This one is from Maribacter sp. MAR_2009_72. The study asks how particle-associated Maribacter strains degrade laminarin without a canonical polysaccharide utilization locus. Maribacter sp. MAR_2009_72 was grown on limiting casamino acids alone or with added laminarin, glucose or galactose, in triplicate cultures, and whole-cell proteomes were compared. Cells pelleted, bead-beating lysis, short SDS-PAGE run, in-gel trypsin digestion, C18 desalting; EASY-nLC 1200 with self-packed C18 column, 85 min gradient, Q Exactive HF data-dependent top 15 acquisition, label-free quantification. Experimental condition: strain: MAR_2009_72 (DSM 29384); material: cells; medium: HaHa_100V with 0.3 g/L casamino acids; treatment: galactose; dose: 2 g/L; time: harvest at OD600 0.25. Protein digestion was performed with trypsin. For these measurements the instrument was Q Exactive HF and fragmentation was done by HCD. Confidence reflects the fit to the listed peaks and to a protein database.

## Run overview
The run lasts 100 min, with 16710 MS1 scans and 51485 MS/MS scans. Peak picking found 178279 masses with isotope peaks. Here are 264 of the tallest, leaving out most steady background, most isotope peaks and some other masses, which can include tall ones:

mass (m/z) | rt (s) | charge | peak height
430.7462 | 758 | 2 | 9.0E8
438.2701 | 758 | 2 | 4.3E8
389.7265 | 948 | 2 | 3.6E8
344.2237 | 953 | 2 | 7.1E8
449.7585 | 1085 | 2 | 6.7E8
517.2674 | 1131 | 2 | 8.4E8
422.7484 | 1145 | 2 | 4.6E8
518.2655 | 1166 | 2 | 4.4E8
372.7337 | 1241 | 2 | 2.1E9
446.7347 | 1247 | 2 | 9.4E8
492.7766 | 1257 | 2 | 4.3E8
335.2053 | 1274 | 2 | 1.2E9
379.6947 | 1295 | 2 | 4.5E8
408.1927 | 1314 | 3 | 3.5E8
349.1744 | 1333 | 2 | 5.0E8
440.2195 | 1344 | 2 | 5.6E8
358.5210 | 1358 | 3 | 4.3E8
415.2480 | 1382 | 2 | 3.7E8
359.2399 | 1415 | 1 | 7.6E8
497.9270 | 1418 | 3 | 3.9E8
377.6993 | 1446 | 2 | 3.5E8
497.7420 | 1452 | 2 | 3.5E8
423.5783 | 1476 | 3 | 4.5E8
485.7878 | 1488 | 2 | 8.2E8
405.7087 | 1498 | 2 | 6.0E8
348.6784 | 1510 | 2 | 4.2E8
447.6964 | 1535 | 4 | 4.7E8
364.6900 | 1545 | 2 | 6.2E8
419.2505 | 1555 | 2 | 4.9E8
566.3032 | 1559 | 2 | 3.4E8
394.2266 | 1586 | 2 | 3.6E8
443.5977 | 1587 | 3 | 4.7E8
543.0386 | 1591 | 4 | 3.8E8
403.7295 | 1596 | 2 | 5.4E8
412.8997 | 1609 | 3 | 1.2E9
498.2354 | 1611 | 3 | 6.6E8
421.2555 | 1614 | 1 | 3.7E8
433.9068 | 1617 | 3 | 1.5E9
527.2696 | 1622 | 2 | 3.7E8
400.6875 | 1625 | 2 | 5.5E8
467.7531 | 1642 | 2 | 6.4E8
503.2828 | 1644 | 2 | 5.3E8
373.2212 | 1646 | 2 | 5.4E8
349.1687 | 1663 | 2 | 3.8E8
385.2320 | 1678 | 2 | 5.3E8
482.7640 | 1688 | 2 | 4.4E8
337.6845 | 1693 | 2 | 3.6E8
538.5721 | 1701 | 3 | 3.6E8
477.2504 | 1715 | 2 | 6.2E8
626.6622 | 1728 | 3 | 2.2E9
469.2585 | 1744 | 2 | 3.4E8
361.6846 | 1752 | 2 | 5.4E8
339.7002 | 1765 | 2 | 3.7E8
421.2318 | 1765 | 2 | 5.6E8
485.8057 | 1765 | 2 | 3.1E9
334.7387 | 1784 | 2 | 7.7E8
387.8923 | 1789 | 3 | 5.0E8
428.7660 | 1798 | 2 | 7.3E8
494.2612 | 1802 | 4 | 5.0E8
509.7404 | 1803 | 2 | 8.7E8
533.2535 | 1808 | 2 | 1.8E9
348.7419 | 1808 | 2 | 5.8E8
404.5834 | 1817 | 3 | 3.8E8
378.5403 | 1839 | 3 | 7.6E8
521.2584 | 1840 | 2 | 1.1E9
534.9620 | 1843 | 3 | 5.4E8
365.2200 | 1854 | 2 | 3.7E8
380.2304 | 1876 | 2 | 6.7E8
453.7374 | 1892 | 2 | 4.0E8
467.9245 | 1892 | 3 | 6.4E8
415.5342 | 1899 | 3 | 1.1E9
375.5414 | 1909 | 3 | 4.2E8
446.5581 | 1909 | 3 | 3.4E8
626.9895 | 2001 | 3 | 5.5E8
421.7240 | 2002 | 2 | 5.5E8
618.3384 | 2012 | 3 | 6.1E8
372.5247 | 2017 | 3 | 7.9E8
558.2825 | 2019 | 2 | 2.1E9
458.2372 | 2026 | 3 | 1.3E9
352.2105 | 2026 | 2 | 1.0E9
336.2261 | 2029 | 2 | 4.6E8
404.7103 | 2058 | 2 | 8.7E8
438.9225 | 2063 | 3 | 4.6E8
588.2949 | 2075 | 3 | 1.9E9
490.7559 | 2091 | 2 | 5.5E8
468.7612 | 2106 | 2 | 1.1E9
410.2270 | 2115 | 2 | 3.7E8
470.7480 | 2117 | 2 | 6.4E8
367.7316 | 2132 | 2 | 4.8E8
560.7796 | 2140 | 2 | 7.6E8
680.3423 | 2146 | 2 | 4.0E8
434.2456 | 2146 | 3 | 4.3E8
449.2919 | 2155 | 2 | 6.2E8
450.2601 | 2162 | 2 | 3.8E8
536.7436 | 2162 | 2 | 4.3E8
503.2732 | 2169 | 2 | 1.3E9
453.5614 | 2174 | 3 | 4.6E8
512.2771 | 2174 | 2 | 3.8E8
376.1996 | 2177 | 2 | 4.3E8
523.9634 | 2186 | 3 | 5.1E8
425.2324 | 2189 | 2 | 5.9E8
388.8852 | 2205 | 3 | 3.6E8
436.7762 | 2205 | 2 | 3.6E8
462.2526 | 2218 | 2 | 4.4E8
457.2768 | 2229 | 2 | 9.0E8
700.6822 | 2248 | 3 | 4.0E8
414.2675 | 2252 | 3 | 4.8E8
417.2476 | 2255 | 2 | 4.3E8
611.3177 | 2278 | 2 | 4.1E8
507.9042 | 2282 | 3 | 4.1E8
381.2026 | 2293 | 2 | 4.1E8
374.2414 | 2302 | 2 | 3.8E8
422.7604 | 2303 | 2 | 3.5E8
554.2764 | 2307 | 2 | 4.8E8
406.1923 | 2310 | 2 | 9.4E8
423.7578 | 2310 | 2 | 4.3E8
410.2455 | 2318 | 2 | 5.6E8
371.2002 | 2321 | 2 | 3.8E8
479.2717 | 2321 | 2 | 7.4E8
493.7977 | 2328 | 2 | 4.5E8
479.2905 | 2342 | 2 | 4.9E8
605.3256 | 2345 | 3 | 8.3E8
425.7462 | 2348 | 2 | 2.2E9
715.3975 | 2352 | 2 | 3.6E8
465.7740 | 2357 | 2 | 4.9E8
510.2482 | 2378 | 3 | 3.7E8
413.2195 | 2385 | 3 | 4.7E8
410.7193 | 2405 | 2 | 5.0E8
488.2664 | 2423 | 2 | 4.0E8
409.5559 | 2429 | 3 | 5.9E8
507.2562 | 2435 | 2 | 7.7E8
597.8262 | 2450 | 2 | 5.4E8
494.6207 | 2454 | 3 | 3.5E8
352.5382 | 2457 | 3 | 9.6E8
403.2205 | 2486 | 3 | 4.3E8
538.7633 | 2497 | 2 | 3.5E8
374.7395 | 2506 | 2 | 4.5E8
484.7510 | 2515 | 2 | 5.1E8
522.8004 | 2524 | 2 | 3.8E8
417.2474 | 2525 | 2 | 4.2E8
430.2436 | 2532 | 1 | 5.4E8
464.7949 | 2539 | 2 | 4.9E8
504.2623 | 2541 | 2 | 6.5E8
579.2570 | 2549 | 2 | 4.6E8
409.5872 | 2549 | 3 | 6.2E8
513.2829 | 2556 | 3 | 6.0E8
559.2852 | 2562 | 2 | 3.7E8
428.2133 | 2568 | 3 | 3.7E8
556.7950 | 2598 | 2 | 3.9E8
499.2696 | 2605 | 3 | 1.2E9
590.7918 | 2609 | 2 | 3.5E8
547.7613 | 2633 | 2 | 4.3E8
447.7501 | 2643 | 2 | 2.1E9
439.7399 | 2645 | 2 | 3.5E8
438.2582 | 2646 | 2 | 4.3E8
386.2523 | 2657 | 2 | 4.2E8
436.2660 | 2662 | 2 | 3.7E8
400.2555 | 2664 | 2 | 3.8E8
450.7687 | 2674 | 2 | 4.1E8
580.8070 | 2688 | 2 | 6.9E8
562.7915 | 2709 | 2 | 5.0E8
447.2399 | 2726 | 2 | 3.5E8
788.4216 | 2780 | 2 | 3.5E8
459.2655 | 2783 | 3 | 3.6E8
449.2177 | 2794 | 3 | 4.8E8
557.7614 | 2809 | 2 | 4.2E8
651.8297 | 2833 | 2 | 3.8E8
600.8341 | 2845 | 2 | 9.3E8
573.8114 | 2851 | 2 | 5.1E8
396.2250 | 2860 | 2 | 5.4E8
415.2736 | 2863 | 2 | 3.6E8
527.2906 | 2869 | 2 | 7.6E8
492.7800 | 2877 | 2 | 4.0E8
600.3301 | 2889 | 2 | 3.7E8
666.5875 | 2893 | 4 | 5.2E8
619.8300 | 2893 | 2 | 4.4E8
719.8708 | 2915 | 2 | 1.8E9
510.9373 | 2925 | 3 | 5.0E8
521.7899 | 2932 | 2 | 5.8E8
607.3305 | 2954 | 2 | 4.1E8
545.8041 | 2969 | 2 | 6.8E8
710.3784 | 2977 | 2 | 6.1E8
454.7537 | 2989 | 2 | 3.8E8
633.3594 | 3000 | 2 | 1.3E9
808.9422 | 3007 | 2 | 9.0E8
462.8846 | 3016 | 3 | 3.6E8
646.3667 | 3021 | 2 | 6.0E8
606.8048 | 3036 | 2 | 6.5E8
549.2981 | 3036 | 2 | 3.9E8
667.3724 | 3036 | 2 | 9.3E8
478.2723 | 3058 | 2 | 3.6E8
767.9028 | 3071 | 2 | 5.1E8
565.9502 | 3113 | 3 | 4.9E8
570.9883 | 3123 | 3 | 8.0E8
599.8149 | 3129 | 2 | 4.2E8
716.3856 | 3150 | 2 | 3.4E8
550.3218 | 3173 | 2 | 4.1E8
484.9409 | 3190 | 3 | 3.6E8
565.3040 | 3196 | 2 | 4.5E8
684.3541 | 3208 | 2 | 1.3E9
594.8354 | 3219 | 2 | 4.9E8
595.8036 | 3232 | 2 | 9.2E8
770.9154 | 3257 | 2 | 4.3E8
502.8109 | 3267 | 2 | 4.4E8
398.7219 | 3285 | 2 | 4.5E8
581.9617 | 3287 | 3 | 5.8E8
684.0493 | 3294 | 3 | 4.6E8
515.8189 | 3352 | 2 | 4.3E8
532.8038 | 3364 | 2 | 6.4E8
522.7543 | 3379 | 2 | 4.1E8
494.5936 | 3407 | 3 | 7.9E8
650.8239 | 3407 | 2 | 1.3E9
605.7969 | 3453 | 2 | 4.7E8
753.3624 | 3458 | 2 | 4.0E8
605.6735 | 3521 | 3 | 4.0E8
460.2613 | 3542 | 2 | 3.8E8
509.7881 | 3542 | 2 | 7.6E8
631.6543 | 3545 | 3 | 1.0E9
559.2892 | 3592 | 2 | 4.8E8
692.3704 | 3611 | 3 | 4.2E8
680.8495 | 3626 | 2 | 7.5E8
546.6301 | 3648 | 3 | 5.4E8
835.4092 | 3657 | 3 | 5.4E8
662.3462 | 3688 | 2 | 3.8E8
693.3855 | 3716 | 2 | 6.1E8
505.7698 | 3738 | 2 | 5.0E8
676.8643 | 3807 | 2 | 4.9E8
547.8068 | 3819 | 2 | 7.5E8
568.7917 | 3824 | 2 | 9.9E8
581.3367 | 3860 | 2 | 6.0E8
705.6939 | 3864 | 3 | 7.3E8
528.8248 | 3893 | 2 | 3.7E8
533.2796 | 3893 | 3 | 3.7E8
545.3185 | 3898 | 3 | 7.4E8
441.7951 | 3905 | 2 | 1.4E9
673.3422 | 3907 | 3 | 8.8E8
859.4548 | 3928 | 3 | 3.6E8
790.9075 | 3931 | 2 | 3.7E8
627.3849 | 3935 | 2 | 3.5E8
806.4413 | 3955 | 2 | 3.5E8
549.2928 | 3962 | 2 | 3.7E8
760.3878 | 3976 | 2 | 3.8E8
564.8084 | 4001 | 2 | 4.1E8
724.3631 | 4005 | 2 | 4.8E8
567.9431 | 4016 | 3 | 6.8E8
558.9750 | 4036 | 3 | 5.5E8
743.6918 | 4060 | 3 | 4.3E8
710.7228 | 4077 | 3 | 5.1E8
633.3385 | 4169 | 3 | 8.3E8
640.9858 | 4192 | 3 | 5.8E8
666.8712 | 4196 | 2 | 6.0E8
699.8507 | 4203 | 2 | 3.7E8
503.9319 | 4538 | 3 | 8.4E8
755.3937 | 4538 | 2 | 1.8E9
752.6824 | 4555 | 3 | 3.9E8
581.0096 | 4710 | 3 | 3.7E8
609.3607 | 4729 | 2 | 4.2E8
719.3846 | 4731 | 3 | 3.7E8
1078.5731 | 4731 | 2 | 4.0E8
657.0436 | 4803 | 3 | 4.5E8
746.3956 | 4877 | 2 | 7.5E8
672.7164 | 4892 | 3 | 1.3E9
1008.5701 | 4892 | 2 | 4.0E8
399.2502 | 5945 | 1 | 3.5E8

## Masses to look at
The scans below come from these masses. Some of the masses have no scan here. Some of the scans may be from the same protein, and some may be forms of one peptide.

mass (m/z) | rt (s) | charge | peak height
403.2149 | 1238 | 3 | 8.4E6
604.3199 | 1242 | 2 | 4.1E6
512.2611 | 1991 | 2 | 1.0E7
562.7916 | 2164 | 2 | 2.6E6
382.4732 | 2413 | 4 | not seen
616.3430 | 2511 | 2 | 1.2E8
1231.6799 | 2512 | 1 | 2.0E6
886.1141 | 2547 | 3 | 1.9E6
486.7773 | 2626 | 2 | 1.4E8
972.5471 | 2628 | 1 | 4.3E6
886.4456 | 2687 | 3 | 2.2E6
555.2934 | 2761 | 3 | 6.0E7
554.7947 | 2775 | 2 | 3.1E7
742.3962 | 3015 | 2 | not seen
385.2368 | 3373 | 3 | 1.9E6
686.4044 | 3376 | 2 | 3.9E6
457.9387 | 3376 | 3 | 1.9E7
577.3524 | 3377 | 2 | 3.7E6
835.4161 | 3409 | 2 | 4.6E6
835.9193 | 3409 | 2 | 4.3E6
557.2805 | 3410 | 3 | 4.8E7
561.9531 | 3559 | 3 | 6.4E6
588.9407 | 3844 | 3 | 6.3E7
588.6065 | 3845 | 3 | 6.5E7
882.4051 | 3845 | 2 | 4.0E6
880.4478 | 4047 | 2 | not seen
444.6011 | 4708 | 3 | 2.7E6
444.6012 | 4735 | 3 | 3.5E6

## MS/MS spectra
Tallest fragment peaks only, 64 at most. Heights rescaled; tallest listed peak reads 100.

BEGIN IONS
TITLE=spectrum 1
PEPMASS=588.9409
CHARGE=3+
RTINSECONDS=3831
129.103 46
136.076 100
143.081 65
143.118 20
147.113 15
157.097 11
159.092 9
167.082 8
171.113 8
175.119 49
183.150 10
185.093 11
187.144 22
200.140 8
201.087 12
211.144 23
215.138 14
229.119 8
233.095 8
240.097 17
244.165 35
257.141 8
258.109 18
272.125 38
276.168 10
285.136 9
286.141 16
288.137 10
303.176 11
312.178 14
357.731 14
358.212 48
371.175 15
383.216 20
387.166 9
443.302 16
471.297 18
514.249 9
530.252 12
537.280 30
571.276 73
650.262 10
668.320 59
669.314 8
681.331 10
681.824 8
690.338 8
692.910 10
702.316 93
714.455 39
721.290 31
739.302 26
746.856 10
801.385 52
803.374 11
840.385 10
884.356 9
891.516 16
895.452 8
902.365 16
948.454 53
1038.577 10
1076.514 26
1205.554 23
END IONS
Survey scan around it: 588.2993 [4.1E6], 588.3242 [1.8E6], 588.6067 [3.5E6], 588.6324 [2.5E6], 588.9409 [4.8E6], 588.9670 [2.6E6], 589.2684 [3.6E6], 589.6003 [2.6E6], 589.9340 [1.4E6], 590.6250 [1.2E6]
Candidate: AAEMGVEQFVMGMAHR as its M+1 isotope
Estimated probability: 99%
Fragment assignments:
y6+ 702.316
y5+ 571.276
b2+ 143.081
y8+ 948.454
y7+ 801.385
y1+ 175.119
b3+ 272.125
y9+ 1076.514
y10+ 1205.554
y3+ 383.216
y5++ 286.141
y2+ 312.178
y9-NH3++ 530.252
y12++ 681.331
int MGV 288.137

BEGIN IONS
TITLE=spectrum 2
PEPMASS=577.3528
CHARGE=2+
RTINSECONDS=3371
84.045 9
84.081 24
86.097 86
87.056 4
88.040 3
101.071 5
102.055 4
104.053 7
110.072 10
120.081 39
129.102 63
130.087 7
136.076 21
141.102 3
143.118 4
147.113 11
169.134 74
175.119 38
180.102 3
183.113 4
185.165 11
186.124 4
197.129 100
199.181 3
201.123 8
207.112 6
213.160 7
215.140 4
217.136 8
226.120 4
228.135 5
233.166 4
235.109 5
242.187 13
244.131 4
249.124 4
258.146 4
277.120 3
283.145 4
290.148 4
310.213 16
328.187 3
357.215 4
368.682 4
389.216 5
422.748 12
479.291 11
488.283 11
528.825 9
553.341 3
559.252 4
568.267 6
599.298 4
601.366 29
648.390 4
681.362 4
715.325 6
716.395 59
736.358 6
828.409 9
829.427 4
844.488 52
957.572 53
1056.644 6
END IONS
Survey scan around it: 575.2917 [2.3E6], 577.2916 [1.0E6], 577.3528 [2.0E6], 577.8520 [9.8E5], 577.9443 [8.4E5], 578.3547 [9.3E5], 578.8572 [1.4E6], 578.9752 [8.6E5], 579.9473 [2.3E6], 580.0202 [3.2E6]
Candidate: PVIKDLVVDR
Estimated probability: 99%
Protein: Succinate dehydrogenase / fumarate reductase iron-sulfur subunit (SAMN05192540_1252, A0A1H4LBA5, Maribacter dokdonensis)
Fragment assignments:
b2+ 197.129
Imm-L/I 86.097
a2+ 169.134
y6+ 716.395
y8+ 957.572
y7+ 844.488
y1+ 175.119
y5+ 601.366
Imm-K-NH3 84.081
b3+ 310.213
int IK 242.187
y7++ 422.748
int VI-CO 185.165
y4+ 488.283
y8++ 479.291
y9++ 528.825
int VI 213.160
y9+ 1056.644
y3+ 389.216
int KD 244.131
y2+ 290.148
int IKD 357.215
b5+ 553.341
Imm-D 88.040
int DLV 328.187

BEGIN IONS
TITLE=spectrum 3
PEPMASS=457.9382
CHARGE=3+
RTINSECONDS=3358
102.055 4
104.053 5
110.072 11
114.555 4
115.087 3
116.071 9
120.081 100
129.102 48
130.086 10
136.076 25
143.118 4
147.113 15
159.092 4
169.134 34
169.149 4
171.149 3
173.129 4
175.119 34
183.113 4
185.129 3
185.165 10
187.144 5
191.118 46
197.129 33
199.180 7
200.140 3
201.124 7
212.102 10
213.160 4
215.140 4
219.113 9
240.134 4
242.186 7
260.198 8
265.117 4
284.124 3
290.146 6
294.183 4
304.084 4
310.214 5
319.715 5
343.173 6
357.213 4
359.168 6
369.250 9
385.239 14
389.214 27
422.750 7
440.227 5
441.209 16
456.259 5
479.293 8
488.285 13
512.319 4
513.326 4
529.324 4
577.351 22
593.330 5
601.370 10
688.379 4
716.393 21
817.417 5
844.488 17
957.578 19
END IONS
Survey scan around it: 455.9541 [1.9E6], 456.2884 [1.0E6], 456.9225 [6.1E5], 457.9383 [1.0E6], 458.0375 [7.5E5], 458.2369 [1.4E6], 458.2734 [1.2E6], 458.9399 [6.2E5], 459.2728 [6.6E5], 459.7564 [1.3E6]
Against scan 2, this peptide measures about 218.10 Da heavier. The two peak together, so the shorter may have broken off the longer in the ion source. The peaks in common include that scan's y3+, y4+, y5+, y6+, y7+, y7++, y8+ and y8++.
Candidate: AFPVIKDLVVDR
Estimated probability: 99%
Protein: Succinate dehydrogenase / fumarate reductase iron-sulfur subunit (SAMN05192540_1252, A0A1H4LBA5, Maribacter dokdonensis)
Fragment assignments:
Imm-F 120.081
a2+ 191.118
int PV-CO 169.134
y1+ 175.119
int PV 197.129
y3+ 389.214
y10++ 577.351
y6+ 716.393
y8+ 957.578
y7+ 844.488
y10+++ 385.239
y4+ 488.285
int VI-CO 185.165
y5+ 601.370
b2+ 219.113
y8++ 479.293
int IK 242.186
y7++ 422.750
y2+ 290.146
int PVI 310.214
int IKD 357.213
int VI 213.160

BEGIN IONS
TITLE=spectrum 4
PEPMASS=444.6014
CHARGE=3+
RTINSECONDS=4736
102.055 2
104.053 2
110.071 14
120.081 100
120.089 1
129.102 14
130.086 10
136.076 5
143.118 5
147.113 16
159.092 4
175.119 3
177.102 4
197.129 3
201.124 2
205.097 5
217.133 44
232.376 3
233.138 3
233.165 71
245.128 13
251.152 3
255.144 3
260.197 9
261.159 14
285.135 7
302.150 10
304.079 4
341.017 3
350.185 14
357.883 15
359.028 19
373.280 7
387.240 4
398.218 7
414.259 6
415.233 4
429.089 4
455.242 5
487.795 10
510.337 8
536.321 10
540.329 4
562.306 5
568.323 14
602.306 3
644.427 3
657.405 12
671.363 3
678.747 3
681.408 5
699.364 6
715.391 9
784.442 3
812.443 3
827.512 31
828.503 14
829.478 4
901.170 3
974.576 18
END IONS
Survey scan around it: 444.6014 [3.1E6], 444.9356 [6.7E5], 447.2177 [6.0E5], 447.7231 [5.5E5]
Candidate: LFPFGIFHLLK
Estimated probability: 99%
Fragment assignments:
Imm-F 120.081
a2+ 233.165
int FP-CO 217.133
y7+ 827.512
y8+ 974.576
y1+ 147.113
y9+++ 357.883
b2+ 261.159
Imm-H 110.071
y1-H2O+ 129.102
int FP 245.128
y5+ 657.405
int PFG 302.150
y9++ 536.321
y1-NH3+ 130.086
y8++ 487.795
y2+ 260.197
y4+ 510.337
y3+ 373.280
int FH 285.135
int IFH 398.218
int PFGIFH 699.364
y7++ 414.259
b5+ 562.306
int FG 205.097
int GIFH 455.242
int PFGI 415.233
int FG-CO 177.102
int HL 251.152

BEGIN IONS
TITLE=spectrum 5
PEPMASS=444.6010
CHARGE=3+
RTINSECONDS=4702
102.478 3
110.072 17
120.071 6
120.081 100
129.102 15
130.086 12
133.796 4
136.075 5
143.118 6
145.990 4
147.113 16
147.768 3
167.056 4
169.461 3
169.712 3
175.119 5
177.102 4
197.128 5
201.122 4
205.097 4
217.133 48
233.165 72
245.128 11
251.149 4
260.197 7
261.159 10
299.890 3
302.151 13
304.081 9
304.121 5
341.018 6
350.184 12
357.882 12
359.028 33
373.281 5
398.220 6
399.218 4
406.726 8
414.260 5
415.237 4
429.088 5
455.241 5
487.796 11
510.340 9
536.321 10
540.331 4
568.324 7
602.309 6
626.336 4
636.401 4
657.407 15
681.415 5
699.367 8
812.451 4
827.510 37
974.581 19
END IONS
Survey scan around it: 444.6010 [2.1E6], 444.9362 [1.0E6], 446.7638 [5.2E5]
The same precursor as scan 4. Recurring here: that scan's y4+, y5+, y7+, y7++, y8+, y8++, y9++ and y9+++.
Candidate: LFPFGIFHLLK
Estimated probability: 99%
Fragment assignments:
Imm-F 120.081
a2+ 233.165
int FP-CO 217.133
y7+ 827.510
y8+ 974.581
Imm-H 110.072
y1+ 147.113
y1-H2O+ 129.102
y5+ 657.407
int PFG 302.151
y9+++ 357.882
y1-NH3+ 130.086
int FP 245.128
y8++ 487.796
b2+ 261.159
y9++ 536.321
y4+ 510.340
y2+ 260.197
int IFH 398.220
y7++ 414.260
int GIFH 455.241
y3+ 373.281
int HL 251.149
int PFGI 415.237
int FG 205.097
int FG-CO 177.102

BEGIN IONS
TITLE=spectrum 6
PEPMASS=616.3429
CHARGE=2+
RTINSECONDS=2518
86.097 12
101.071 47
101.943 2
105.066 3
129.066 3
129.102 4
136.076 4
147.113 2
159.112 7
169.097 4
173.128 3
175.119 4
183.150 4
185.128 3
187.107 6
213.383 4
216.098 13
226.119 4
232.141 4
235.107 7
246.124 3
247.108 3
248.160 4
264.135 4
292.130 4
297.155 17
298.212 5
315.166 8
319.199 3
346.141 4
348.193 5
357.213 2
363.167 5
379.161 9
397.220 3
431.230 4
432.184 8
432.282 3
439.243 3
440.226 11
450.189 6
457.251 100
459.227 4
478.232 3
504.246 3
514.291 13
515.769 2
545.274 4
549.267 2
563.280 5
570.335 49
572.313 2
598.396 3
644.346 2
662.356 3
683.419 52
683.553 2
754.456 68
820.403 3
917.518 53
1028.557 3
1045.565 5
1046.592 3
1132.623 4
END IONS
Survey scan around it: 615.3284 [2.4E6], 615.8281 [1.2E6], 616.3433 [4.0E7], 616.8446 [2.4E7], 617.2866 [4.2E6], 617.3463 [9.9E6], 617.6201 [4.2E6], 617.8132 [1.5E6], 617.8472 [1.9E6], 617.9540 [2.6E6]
Candidate: VSQYALLPQGR
Estimated probability: 99%
Protein: a variant or close relative of Succinate dehydrogenase / fumarate reductase iron-sulfur subunit (SAMN05192540_1252, A0A1H4LBA5, Maribacter dokdonensis)
Fragment assignments:
y4+ 457.251
y7+ 754.456
y8+ 917.518
y6+ 683.419
y5+ 570.335
Imm-Q 101.071
b3-H2O+ 297.155
int SQ 216.098
Imm-L/I 86.097
y4-NH3+ 440.226
int SQY 379.161
b3+ 315.166
int YA 235.107
a2+ 159.112
b2+ 187.107
y9+ 1045.565
int ALL 298.212
int QYA 363.167
int YAL 348.193
int QY-CO 264.135
int QY 292.130
y1+ 175.119
y2+ 232.141
y10+ 1132.623
b2-H2O+ 169.097
int PQ 226.119
Imm-Y 136.076
y9-NH3+ 1028.557
int AL 185.128
y4-H2O+ 439.243
b4+ 478.232
b6+ 662.356
b6-H2O+ 644.346
b5+ 549.267

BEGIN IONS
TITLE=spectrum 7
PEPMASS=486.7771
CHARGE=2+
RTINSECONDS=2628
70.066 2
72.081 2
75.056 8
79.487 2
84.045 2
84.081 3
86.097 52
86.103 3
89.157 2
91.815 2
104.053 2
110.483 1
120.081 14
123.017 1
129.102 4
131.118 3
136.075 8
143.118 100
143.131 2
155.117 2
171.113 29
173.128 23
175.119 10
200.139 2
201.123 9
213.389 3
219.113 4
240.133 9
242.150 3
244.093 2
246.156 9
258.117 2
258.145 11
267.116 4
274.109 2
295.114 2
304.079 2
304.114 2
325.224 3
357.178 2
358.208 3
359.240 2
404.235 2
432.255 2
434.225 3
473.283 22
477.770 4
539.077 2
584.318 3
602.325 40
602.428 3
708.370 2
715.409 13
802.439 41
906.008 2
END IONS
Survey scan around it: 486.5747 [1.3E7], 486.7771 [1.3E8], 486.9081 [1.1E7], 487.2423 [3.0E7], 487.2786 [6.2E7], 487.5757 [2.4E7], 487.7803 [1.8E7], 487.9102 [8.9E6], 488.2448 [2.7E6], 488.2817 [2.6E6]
Candidate: GISLENIAR
Estimated probability: 99%
Protein: Succinate dehydrogenase / fumarate reductase iron-sulfur subunit (SAMN05192540_1252, A0A1H4LBA5, Maribacter dokdonensis)
Fragment assignments:
a2+ 143.118
Imm-L/I 86.097
y7+ 802.439
y5+ 602.325
b2+ 171.113
int IS-CO 173.128
y4+ 473.283
y6+ 715.409
b3+ 258.145
y1+ 175.119
int IS 201.123
b3-H2O+ 240.133
y2+ 246.156
precursor-H2O++ 477.770
y5-H2O+ 584.318
y6++ 358.208
y3+ 359.240
int LEN 357.178
Imm-E-H2O 84.045
int EN 244.093

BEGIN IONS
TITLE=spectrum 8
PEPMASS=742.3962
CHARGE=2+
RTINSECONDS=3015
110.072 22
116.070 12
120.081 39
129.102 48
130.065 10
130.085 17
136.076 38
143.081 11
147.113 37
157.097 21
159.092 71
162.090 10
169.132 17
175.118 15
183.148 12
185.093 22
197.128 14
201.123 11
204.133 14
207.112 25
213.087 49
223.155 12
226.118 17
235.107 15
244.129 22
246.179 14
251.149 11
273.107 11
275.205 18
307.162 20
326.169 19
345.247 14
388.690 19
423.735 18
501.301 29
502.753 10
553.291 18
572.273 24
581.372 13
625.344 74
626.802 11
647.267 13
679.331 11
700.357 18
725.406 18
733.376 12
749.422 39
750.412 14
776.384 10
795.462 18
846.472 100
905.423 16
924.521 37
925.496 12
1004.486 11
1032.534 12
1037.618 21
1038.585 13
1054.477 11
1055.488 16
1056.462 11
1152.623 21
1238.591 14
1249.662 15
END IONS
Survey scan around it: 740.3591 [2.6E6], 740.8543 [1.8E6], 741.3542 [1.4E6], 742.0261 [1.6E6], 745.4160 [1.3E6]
Candidate: FSPDIEDVHVVVK
Estimated probability: 99%
Fragment assignments:
y11++ 625.344
y1-H2O+ 129.102
Imm-F 120.081
y1+ 147.113
y8+ 924.521
a2+ 207.112
Imm-H 110.072
y10+ 1152.623
y9+ 1037.618
int PDI 326.169
y7+ 795.462
y1-NH3+ 130.085
y11+ 1249.662
b2+ 235.107
b11+ 1238.591
y2+ 246.179
y3+ 345.247
y5+ 581.372
precursor-H2O++ 733.376

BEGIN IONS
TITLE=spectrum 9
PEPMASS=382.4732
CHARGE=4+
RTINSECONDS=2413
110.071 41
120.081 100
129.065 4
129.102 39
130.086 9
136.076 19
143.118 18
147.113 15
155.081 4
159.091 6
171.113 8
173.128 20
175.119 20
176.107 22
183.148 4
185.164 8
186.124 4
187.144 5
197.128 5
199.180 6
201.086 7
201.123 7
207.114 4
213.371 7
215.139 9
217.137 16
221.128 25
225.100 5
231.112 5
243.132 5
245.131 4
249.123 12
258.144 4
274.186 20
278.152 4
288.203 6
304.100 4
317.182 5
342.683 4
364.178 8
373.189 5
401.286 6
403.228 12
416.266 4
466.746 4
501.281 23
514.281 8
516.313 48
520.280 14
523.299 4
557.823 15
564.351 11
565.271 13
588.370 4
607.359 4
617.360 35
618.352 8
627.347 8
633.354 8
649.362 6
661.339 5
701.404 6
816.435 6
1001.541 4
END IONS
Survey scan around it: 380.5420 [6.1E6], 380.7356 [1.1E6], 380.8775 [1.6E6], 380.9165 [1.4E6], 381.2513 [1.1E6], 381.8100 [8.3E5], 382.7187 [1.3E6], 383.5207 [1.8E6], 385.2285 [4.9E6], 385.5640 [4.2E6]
Candidate: IEAVIGKDHYIIR
Estimated probability: 99%
Fragment assignments:
Imm-H 110.071
y8++ 501.281
y1+ 175.119
Imm-Y 136.076
y9++ 557.823
y4+ 564.351
a2+ 215.139
y5+ 701.404
y3+ 401.286
y6+ 816.435
y2+ 288.203
b2+ 243.132
y8+ 1001.541
y10++ 607.359

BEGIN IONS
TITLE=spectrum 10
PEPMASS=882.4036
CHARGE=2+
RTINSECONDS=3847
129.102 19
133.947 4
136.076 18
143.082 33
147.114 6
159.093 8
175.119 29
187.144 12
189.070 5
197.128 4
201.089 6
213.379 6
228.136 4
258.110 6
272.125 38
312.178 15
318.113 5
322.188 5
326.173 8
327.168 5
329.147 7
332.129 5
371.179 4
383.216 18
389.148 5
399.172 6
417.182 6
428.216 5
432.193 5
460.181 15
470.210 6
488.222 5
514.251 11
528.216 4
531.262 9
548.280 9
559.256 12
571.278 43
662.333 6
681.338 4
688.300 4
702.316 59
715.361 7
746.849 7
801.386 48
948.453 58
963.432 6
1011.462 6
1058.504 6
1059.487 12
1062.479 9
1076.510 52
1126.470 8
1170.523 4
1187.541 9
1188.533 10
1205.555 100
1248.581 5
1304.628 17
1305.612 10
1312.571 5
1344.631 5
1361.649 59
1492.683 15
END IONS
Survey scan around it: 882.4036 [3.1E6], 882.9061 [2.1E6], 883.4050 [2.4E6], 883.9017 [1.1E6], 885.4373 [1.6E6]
Candidate: AAEMGVEQFVMGMAHR
Estimated probability: 99%
Fragment assignments:
y10+ 1205.555
y12+ 1361.649
y6+ 702.316
y8+ 948.453
y9+ 1076.510
y7+ 801.386
y5+ 571.278
b3+ 272.125
b2+ 143.082
y1+ 175.119
y3+ 383.216
y11+ 1304.628
y13+ 1492.683
b5+ 460.181
y2+ 312.178
y9-NH3+ 1059.487
b6+ 559.256
y4+ 514.251
y10-NH3+ 1188.533
a6+ 531.262
b10+ 1062.479
y10-H2O+ 1187.541
y13++ 746.849
int EQ 258.110
b9+ 963.432
int AE 201.089
int EMGV 417.182
int EMG 318.113
a5+ 432.193
int AEMG 389.148
y12-NH3+ 1344.631
int MG 189.070
int AEM 332.129
b7+ 688.300
y12++ 681.338

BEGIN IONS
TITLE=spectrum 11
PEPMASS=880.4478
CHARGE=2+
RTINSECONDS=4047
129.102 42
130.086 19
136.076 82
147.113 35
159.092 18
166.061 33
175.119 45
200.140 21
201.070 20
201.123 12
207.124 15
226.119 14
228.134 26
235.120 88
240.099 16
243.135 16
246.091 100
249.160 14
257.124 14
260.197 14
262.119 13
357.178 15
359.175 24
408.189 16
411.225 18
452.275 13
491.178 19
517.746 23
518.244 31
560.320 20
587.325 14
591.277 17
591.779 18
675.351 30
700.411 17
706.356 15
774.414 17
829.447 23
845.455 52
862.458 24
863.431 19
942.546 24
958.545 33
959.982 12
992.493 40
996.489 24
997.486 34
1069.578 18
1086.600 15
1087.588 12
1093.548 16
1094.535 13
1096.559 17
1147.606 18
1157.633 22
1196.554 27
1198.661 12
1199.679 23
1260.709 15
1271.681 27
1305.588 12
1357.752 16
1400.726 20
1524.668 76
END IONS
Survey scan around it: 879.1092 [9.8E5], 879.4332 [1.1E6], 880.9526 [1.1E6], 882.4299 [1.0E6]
Candidate: M(+15.99)NINNAQLAVDNWIK
Estimated probability: 99%
Fragment assignments:
y7+ 845.455
y1-H2O+ 129.102
y1+ 147.113
y8+ 958.545
y5+ 675.351
y11+ 1271.681
y10+ 1157.633
y4+ 560.320
y1-NH3+ 130.086
y9-NH3+ 1069.578
Imm-W 159.092
y6+ 774.414
y9+ 1086.600
y2+ 260.197

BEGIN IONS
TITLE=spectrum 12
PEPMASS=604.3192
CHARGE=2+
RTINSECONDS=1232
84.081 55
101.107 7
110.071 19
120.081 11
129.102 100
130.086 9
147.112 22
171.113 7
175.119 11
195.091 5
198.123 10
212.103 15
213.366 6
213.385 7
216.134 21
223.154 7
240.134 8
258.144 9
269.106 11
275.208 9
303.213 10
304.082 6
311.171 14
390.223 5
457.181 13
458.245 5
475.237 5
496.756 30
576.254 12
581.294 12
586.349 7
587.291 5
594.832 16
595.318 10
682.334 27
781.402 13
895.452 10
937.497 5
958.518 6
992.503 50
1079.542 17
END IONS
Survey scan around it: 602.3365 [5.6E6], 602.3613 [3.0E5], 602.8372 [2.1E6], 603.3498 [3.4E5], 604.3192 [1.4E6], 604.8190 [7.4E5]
Candidate: KSPNVTTGFEK
Estimated probability: 99%
Fragment assignments:
y1-H2O+ 129.102
Imm-K-NH3 84.081
y9+ 992.503
y9++ 496.756
y6+ 682.334
y1+ 147.112
b2+ 216.134
y10+ 1079.542
int PN 212.103
int PNV 311.171
y7+ 781.402
y5+ 581.294
Imm-F 120.081
y8+ 895.452
precursor-H2O++ 595.318
b2-H2O+ 198.123
y1-NH3+ 130.086
y2-H2O+ 258.144
a1+ 101.107

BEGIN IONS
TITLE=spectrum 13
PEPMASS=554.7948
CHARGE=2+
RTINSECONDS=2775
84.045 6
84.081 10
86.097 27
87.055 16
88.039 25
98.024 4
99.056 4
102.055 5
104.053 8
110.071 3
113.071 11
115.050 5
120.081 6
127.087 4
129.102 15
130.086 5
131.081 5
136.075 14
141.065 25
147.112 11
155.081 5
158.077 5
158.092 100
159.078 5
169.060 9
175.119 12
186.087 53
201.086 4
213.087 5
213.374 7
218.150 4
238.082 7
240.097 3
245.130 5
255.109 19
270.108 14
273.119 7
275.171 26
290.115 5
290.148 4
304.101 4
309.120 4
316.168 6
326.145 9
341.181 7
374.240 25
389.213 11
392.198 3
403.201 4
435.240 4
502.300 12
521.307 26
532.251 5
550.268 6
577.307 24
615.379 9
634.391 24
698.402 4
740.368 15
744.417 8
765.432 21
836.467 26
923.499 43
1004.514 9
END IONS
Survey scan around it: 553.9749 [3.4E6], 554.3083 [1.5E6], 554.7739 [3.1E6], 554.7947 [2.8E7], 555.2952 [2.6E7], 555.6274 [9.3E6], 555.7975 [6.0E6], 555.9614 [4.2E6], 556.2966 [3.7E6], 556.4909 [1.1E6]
Candidate: NASAMLFVGAK
Estimated probability: 99%
Protein: Succinate dehydrogenase / fumarate reductase iron-sulfur subunit (SAMN05192540_1252, A0A1H4LBA5, Maribacter dokdonensis)
Fragment assignments:
a2+ 158.092
b2+ 186.087
y9+ 923.499
Imm-L/I 86.097
y3+ 275.171
y8+ 836.467
y5+ 521.307
int AS-H2O 141.065
y4+ 374.240
y6+ 634.391
y7+ 765.432
b3-H2O+ 255.109
a1+ 87.055
y1-H2O+ 129.102
y1+ 147.112
Imm-K-NH3 84.081
b2-NH3+ 169.060
b4-H2O+ 326.145
Imm-M 104.053
b3+ 273.119
Imm-F 120.081
int AML 316.168
int AS-CO 131.081
int SAM 290.115
int ML 245.130
int AS 159.078
y1-NH3+ 130.086
int SAML 403.201
y2+ 218.150
int MLF 392.198

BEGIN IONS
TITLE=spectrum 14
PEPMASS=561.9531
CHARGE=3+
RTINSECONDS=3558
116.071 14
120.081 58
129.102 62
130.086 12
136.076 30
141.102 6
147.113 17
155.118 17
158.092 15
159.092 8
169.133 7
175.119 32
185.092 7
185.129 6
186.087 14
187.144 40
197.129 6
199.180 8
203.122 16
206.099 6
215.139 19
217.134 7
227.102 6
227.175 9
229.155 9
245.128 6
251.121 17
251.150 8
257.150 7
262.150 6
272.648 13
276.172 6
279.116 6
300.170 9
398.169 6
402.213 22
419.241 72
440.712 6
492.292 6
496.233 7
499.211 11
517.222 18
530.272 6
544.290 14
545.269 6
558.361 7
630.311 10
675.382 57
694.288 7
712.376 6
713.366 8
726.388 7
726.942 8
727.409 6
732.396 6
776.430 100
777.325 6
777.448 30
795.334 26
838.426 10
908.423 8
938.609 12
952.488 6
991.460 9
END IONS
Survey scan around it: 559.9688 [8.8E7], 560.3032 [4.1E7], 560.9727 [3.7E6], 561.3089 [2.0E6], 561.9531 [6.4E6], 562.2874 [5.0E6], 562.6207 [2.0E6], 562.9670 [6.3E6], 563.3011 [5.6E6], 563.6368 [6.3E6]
Candidate: MFKDGDTITIE(+14.02)PFR
Estimated probability: 90%
Protein: Succinate dehydrogenase / fumarate reductase iron-sulfur subunit (SAMN05192540_1252, A0A1H4LBA5, Maribacter dokdonensis)
Fragment assignments:
y6+ 776.430
y3+ 419.241
Imm-F 120.081
y5+ 675.382
int TI-CO 187.144
y1+ 175.119
b7+ 795.334
y3-NH3+ 402.213
int TI 215.139
a2+ 251.121
y1-NH3+ 158.092
y4-H2O+ 544.290
y4-H2O++ 272.648
y11-H2O++ 630.311
int IE(+14.02)-CO 229.155
b9-H2O+ 991.460
b8+ 908.423
b6+ 694.288
b9-H2O++ 496.233
int IE(+14.02) 257.150
int PF-CO 217.134
b7-H2O+ 777.325
y4-NH3+ 545.269
int TI-H2O 197.129
int PF 245.128
int FK 276.172
b7++ 398.169
b2+ 279.116

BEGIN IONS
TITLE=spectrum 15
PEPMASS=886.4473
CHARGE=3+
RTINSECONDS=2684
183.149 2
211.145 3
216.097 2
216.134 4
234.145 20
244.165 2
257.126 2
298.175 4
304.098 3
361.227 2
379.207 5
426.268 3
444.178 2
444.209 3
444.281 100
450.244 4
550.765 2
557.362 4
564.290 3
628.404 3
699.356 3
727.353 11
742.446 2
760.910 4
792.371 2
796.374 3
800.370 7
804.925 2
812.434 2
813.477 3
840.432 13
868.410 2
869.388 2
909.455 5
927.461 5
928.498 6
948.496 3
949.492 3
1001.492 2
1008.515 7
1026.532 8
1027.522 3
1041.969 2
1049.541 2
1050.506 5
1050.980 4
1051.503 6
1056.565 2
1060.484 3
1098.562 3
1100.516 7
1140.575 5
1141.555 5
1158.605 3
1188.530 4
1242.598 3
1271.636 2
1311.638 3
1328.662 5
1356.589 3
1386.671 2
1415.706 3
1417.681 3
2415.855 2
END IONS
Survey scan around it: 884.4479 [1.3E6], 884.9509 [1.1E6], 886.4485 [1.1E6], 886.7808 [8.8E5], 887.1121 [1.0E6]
Candidate: IQHAGGYISVN(+0.98)TSGNTQDANAIPISK
Estimated probability: 80%
Competing matches: IQHAGGYISVNTSGNTQDANAIPISK as its M+1 isotope (20%)
The extra dalton could be deamidation or an isotope peak.
Protein: Succinate dehydrogenase / fumarate reductase iron-sulfur subunit (SAMN05192540_1252, A0A1H4LBA5, Maribacter dokdonensis)
Fragment assignments for the first candidate:
y4+ 444.281
y2+ 234.145
b8+ 840.432
b7+ 727.353
b10+ 1026.532
b10-H2O+ 1008.515
y9+ 928.498
b9+ 927.461
y18++ 909.455
b11+ 1141.555
y13+ 1328.662
y11-NH3+ 1140.575
b3+ 379.207
int PIS 298.175
b21++ 1050.980
y2-H2O+ 216.134
y5+ 557.362
b4+ 450.244
y14+ 1415.706
y8+ 813.477
int IP 211.145
y6+ 628.404
y14-H2O++ 699.356
b6+ 564.290
b12+ 1242.598
b13-H2O+ 1311.638
y4-H2O+ 426.268
y7+ 742.446
int IP-CO 183.149
int NT 216.097
y12+ 1271.636
b21-H2O++ 1041.969
y10+ 1056.565
a8+ 812.434
b16-H2O++ 792.371
b14+ 1386.671

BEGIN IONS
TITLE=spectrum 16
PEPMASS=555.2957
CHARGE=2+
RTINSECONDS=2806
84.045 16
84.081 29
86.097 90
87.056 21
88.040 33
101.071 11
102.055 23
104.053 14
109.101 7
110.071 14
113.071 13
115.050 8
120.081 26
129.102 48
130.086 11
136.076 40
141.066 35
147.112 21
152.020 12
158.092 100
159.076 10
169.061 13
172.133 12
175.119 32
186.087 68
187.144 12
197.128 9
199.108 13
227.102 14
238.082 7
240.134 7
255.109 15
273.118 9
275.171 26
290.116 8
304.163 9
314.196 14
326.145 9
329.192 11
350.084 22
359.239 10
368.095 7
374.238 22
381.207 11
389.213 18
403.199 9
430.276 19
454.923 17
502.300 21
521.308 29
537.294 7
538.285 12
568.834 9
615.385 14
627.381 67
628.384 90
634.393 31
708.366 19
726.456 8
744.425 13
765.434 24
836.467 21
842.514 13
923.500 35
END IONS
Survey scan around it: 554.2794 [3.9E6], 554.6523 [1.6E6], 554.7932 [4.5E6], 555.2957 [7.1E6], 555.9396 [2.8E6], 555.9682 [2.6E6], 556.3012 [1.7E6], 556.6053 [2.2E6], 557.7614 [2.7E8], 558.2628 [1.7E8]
Candidate: NASAMLFVGAK as its M+1 isotope
Estimated probability: 99%
Protein: Succinate dehydrogenase / fumarate reductase iron-sulfur subunit (SAMN05192540_1252, A0A1H4LBA5, Maribacter dokdonensis)
Fragment assignments:
a2+ 158.092
Imm-L/I 86.097
b2+ 186.087
y1-H2O+ 129.102
y9+ 923.500
int AS-H2O 141.066
y6+ 634.393
Imm-K-NH3 84.081
y5+ 521.308
Imm-F 120.081
y3+ 275.171
y7+ 765.434
y4+ 374.238
a1+ 87.056
y8+ 836.467
y1+ 147.112
b3-H2O+ 255.109
Imm-M 104.053
b2-NH3+ 169.061
y1-NH3+ 130.086
int AS 159.076
int FVG 304.163
b4-H2O+ 326.145
b3+ 273.118
int SAML 403.199
int SAM 290.116

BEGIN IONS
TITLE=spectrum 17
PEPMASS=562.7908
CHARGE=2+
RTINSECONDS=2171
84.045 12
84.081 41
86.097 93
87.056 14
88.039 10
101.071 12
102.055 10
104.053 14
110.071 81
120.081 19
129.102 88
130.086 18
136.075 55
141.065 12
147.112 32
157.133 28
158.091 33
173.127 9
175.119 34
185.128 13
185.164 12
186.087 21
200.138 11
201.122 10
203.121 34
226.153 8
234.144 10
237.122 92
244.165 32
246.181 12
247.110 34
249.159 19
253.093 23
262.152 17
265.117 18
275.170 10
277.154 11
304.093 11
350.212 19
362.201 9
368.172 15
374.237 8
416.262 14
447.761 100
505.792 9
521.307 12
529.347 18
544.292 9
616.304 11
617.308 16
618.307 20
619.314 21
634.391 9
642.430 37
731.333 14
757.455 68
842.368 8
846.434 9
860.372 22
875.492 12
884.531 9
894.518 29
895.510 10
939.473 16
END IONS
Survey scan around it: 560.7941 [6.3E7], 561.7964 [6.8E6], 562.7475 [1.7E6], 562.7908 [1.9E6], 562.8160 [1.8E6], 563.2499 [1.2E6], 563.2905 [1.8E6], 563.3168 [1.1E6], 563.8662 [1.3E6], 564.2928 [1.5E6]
Compared with scan 13, this peptide measures about 15.99 Da heavier. The peaks in common include scan 13's b2+, y1+, y3+, y4+, y5+ and y6+.
Candidate: NASAM(+15.99)LFVGAK
Estimated probability: 99%
Protein: Succinate dehydrogenase / fumarate reductase iron-sulfur subunit (SAMN05192540_1252, A0A1H4LBA5, Maribacter dokdonensis)
Fragment assignments:
Imm-L/I 86.097
y1-H2O+ 129.102
Imm-K-NH3 84.081
a2+ 158.091
y1+ 147.112
b2+ 186.087
Imm-F 120.081
y1-NH3+ 130.086
a1+ 87.056
Imm-M 104.053
y9-CH4SO+ 875.492
y5+ 521.307
y2-H2O+ 200.138
y3+ 275.170
y2-NH3+ 201.122
y6+ 634.391
y4+ 374.237
Likely interfering peptide: MVHDLILQR (2+), giving y1+ 175.119, b3+ 368.172, y3+ 416.262, y4+ 529.347, y5+ 642.430, y6+ 757.455, y7+ 894.518

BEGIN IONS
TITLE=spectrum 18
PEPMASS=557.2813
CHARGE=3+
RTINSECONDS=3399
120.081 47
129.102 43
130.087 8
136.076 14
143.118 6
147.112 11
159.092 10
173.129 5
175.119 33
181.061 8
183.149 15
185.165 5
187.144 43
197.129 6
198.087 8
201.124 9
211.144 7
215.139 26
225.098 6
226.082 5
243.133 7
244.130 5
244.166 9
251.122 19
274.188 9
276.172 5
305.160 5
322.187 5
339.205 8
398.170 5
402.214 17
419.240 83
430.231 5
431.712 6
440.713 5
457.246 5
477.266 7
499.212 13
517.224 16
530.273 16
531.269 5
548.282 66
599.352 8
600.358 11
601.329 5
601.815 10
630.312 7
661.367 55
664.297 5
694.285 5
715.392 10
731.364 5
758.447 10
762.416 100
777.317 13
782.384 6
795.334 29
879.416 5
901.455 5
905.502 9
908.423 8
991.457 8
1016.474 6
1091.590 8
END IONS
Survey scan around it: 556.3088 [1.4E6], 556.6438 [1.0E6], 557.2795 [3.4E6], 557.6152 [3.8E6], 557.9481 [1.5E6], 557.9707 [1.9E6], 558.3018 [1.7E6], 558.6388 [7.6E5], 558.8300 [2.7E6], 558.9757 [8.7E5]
Compared with scan 14, this peptide measures about 14.02 Da lighter. Recurring here: scan 14's b6+, b7+, b7++, b8+, y1+ and y3+. Shifted by that mass: that scan's y5+ to 661.367, y6+ to 762.416.
Candidate: MFKDGDTITIEPFR
Estimated probability: 99%
Protein: Succinate dehydrogenase / fumarate reductase iron-sulfur subunit (SAMN05192540_1252, A0A1H4LBA5, Maribacter dokdonensis)
Fragment assignments:
y6+ 762.416
y3+ 419.240
y4+ 548.282
y5+ 661.367
Imm-F 120.081
int TI-CO 187.144
y1+ 175.119
b7+ 795.334
int TI 215.139
a2+ 251.122
y3-NH3+ 402.214
y4-H2O+ 530.273
b7-H2O+ 777.317
b8+ 908.423
b9-H2O+ 991.457
int IE 243.133
int TI-H2O 197.129
int KD 244.130
b6+ 694.285
y2+ 322.187
y2-NH3+ 305.160
int FK 276.172
b7++ 398.170

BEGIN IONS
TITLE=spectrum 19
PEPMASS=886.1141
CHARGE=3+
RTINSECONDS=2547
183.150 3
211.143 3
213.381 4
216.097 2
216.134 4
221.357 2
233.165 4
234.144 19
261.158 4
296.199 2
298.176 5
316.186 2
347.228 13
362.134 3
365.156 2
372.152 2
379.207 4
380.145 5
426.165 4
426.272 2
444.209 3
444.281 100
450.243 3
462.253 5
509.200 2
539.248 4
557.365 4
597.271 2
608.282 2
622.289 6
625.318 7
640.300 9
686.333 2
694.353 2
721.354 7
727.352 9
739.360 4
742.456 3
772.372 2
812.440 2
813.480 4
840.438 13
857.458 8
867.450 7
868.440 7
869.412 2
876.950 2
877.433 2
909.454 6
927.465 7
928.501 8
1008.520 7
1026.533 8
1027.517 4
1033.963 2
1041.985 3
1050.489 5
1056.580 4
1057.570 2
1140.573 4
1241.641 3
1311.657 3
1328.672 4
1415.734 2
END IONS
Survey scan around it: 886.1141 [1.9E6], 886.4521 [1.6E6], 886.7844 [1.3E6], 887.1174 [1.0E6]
Candidate: IQHAGGYISVNTSGNTQDANAIPISK
Estimated probability: 99%
Protein: Succinate dehydrogenase / fumarate reductase iron-sulfur subunit (SAMN05192540_1252, A0A1H4LBA5, Maribacter dokdonensis)
Fragment assignments:
y4+ 444.281
y2+ 234.144
y3+ 347.228
b8+ 840.438
b7+ 727.352
b10+ 1026.533
y9+ 928.501
b9+ 927.465
b10-H2O+ 1008.520
b9-H2O+ 909.454
b21++ 1050.489
int PIS 298.176
y5+ 557.365
b11+ 1140.573
b13+ 1328.672
b3+ 379.207
y8+ 813.480
y2-H2O+ 216.134
y10+ 1056.580
int IP 211.143
int IP-CO 183.150
b12+ 1241.641
b21-NH3++ 1041.985
y7+ 742.456
b4+ 450.243
y14+ 1415.734
int NT 216.097
int DANA 372.152
y4-H2O+ 426.272
a8+ 812.440

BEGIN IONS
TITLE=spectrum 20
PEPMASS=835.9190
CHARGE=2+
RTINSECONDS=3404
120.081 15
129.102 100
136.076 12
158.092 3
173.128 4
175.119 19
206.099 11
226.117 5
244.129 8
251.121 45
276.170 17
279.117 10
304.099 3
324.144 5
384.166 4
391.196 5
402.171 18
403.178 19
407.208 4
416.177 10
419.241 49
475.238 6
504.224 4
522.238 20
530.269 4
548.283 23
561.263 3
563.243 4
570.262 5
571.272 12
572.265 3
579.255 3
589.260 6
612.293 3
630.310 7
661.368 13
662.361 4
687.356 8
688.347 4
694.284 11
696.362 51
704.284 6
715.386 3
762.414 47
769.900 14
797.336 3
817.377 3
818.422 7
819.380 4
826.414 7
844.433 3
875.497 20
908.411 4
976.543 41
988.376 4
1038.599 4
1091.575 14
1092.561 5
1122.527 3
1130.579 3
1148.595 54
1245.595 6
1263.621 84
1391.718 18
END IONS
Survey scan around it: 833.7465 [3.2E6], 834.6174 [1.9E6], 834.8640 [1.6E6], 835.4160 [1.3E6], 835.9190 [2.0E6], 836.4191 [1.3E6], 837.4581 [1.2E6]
Candidate: MFKDGDTITIEPFR as its M+1 isotope
Estimated probability: 99%
Protein: Succinate dehydrogenase / fumarate reductase iron-sulfur subunit (SAMN05192540_1252, A0A1H4LBA5, Maribacter dokdonensis)
Fragment assignments:
y11+ 1263.621
y10+ 1148.595
y12++ 696.362
y3+ 419.241
y6+ 762.414
a2+ 251.121
y8+ 976.543
y4+ 548.283
y7+ 875.497
b4+ 522.238
y1+ 175.119
y12+ 1391.718
int FK 276.170
Imm-F 120.081
y9+ 1091.575
y13++ 769.900
y5+ 661.368
b6+ 694.284
int KDGD 416.177
b2+ 279.117
y12-H2O++ 687.356
int KD 244.129
precursor-H2O++ 826.414
int FKD 391.196
b4-H2O+ 504.224
b3+ 407.208
b8+ 908.411
y4-H2O+ 530.269
y10-H2O+ 1130.579
b5+ 579.255
y1-NH3+ 158.092

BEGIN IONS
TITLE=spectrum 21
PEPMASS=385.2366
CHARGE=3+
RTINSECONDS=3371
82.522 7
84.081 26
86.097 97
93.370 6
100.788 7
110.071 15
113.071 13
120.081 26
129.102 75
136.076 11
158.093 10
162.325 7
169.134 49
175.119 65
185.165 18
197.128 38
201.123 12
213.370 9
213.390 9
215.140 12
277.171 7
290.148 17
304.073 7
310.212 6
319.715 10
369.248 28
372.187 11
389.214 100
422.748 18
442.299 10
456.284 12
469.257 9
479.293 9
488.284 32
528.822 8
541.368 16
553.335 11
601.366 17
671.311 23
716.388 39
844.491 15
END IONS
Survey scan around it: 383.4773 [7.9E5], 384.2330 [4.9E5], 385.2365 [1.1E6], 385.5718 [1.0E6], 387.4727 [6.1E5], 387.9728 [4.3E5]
Same neutral mass as scan 2, at another charge and at about the same time. The peaks in common include that scan's y3+, y4+, y5+, y6+, y7+, y7++, y8++ and y9++.
Candidate: PVIKDLVVDR
Estimated probability: 99%
Protein: Succinate dehydrogenase / fumarate reductase iron-sulfur subunit (SAMN05192540_1252, A0A1H4LBA5, Maribacter dokdonensis)
Fragment assignments:
y3+ 389.214
Imm-L/I 86.097
y1+ 175.119
a2+ 169.134
y6+ 716.388
b2+ 197.128
y4+ 488.284
Imm-K-NH3 84.081
y7++ 422.748
y5+ 601.366
y2+ 290.148
y7+ 844.491
int VIKD 456.284
b5+ 553.335
y3-NH3+ 372.187
y1-NH3+ 158.093
y8++ 479.293
y9++ 528.822
b5++ 277.171
b3+ 310.212

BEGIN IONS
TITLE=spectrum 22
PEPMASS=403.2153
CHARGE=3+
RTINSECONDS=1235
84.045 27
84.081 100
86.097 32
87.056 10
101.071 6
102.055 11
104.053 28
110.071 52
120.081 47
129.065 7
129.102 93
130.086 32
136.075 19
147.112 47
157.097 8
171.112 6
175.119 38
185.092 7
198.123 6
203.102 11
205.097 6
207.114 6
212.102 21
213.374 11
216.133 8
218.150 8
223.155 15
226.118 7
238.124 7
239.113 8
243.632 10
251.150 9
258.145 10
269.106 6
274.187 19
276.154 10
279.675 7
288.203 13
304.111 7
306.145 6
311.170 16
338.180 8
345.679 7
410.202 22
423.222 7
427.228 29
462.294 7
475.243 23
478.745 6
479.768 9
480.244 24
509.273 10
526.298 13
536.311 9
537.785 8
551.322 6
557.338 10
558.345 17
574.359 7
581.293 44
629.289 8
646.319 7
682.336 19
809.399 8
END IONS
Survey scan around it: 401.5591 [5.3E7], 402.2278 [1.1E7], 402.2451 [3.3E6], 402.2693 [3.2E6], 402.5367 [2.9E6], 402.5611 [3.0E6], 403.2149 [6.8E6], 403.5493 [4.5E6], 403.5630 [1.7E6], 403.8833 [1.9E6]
Same neutral mass as scan 12, in a different charge state and at about the same time. Shared peaks include scan 12's b2+, y1+, y5+ and y6+.
Candidate: KSPNVTTGFEK
Estimated probability: 99%
Fragment assignments:
Imm-K-NH3 84.081
y1-H2O+ 129.102
y1+ 147.112
Imm-F 120.081
y5+ 581.293
y1-NH3+ 130.086
b4+ 427.228
Imm-E-H2O 84.045
y4+ 480.244
b4-NH3+ 410.202
y6+ 682.336
int PNV 311.170
b5+ 526.298
Imm-E 102.055
y2+ 276.154
b5-NH3+ 509.273
Imm-N 87.056
y2-H2O+ 258.145
b2+ 216.133
b3++ 157.097
y3+ 423.222
int TGF 306.145
b2-H2O+ 198.123

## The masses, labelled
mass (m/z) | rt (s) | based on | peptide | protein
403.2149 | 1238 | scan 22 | KSPNVTTGFEK | -
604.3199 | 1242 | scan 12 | KSPNVTTGFEK | -
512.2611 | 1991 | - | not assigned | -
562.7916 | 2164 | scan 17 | NASAM(+15.99)LFVGAK | Succinate dehydrogenase / fumarate reductase iron-sulfur subunit (A0A1H4LBA5)
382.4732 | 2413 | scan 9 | IEAVIGKDHYIIR | -
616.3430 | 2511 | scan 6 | VSQYALLPQGR | a variant or close relative of Succinate dehydrogenase / fumarate reductase iron-sulfur subunit (A0A1H4LBA5)
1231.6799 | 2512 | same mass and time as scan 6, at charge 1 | VSQYALLPQGR | a variant or close relative of Succinate dehydrogenase / fumarate reductase iron-sulfur subunit (A0A1H4LBA5)
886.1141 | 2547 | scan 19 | IQHAGGYISVNTSGNTQDANAIPISK | Succinate dehydrogenase / fumarate reductase iron-sulfur subunit (A0A1H4LBA5)
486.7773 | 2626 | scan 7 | GISLENIAR | Succinate dehydrogenase / fumarate reductase iron-sulfur subunit (A0A1H4LBA5)
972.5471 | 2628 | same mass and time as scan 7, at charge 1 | GISLENIAR | Succinate dehydrogenase / fumarate reductase iron-sulfur subunit (A0A1H4LBA5)
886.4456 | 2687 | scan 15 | IQHAGGYISVN(+0.98)TSGNTQDANAIPISK (uncertain) | Succinate dehydrogenase / fumarate reductase iron-sulfur subunit (A0A1H4LBA5)
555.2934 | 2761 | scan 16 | NASAMLFVGAK as its M+1 isotope | Succinate dehydrogenase / fumarate reductase iron-sulfur subunit (A0A1H4LBA5)
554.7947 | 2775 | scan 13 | NASAMLFVGAK | Succinate dehydrogenase / fumarate reductase iron-sulfur subunit (A0A1H4LBA5)
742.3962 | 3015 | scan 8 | FSPDIEDVHVVVK | -
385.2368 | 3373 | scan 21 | PVIKDLVVDR | Succinate dehydrogenase / fumarate reductase iron-sulfur subunit (A0A1H4LBA5)
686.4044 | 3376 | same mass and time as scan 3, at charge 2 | AFPVIKDLVVDR | Succinate dehydrogenase / fumarate reductase iron-sulfur subunit (A0A1H4LBA5)
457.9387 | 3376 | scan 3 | AFPVIKDLVVDR | Succinate dehydrogenase / fumarate reductase iron-sulfur subunit (A0A1H4LBA5)
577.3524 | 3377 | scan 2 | PVIKDLVVDR | Succinate dehydrogenase / fumarate reductase iron-sulfur subunit (A0A1H4LBA5)
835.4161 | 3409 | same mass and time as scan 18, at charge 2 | MFKDGDTITIEPFR | Succinate dehydrogenase / fumarate reductase iron-sulfur subunit (A0A1H4LBA5)
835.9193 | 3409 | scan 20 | MFKDGDTITIEPFR as its M+1 isotope | Succinate dehydrogenase / fumarate reductase iron-sulfur subunit (A0A1H4LBA5)
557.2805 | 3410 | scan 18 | MFKDGDTITIEPFR | Succinate dehydrogenase / fumarate reductase iron-sulfur subunit (A0A1H4LBA5)
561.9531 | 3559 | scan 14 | MFKDGDTITIE(+14.02)PFR | Succinate dehydrogenase / fumarate reductase iron-sulfur subunit (A0A1H4LBA5)
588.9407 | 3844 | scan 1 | AAEMGVEQFVMGMAHR as its M+1 isotope | -
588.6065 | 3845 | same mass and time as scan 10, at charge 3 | AAEMGVEQFVMGMAHR | -
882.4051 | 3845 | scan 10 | AAEMGVEQFVMGMAHR | -
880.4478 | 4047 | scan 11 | M(+15.99)NINNAQLAVDNWIK | -
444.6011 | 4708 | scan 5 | LFPFGIFHLLK | -
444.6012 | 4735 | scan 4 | LFPFGIFHLLK | -

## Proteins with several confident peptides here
- Scans 2, 3, 6, 7, 13, 14, 15, 16, 17, 18, 19, 20 and 21: 7 peptides of Succinate dehydrogenase / fumarate reductase iron-sulfur subunit (SAMN05192540_1252, A0A1H4LBA5, Maribacter dokdonensis) or of its close relatives.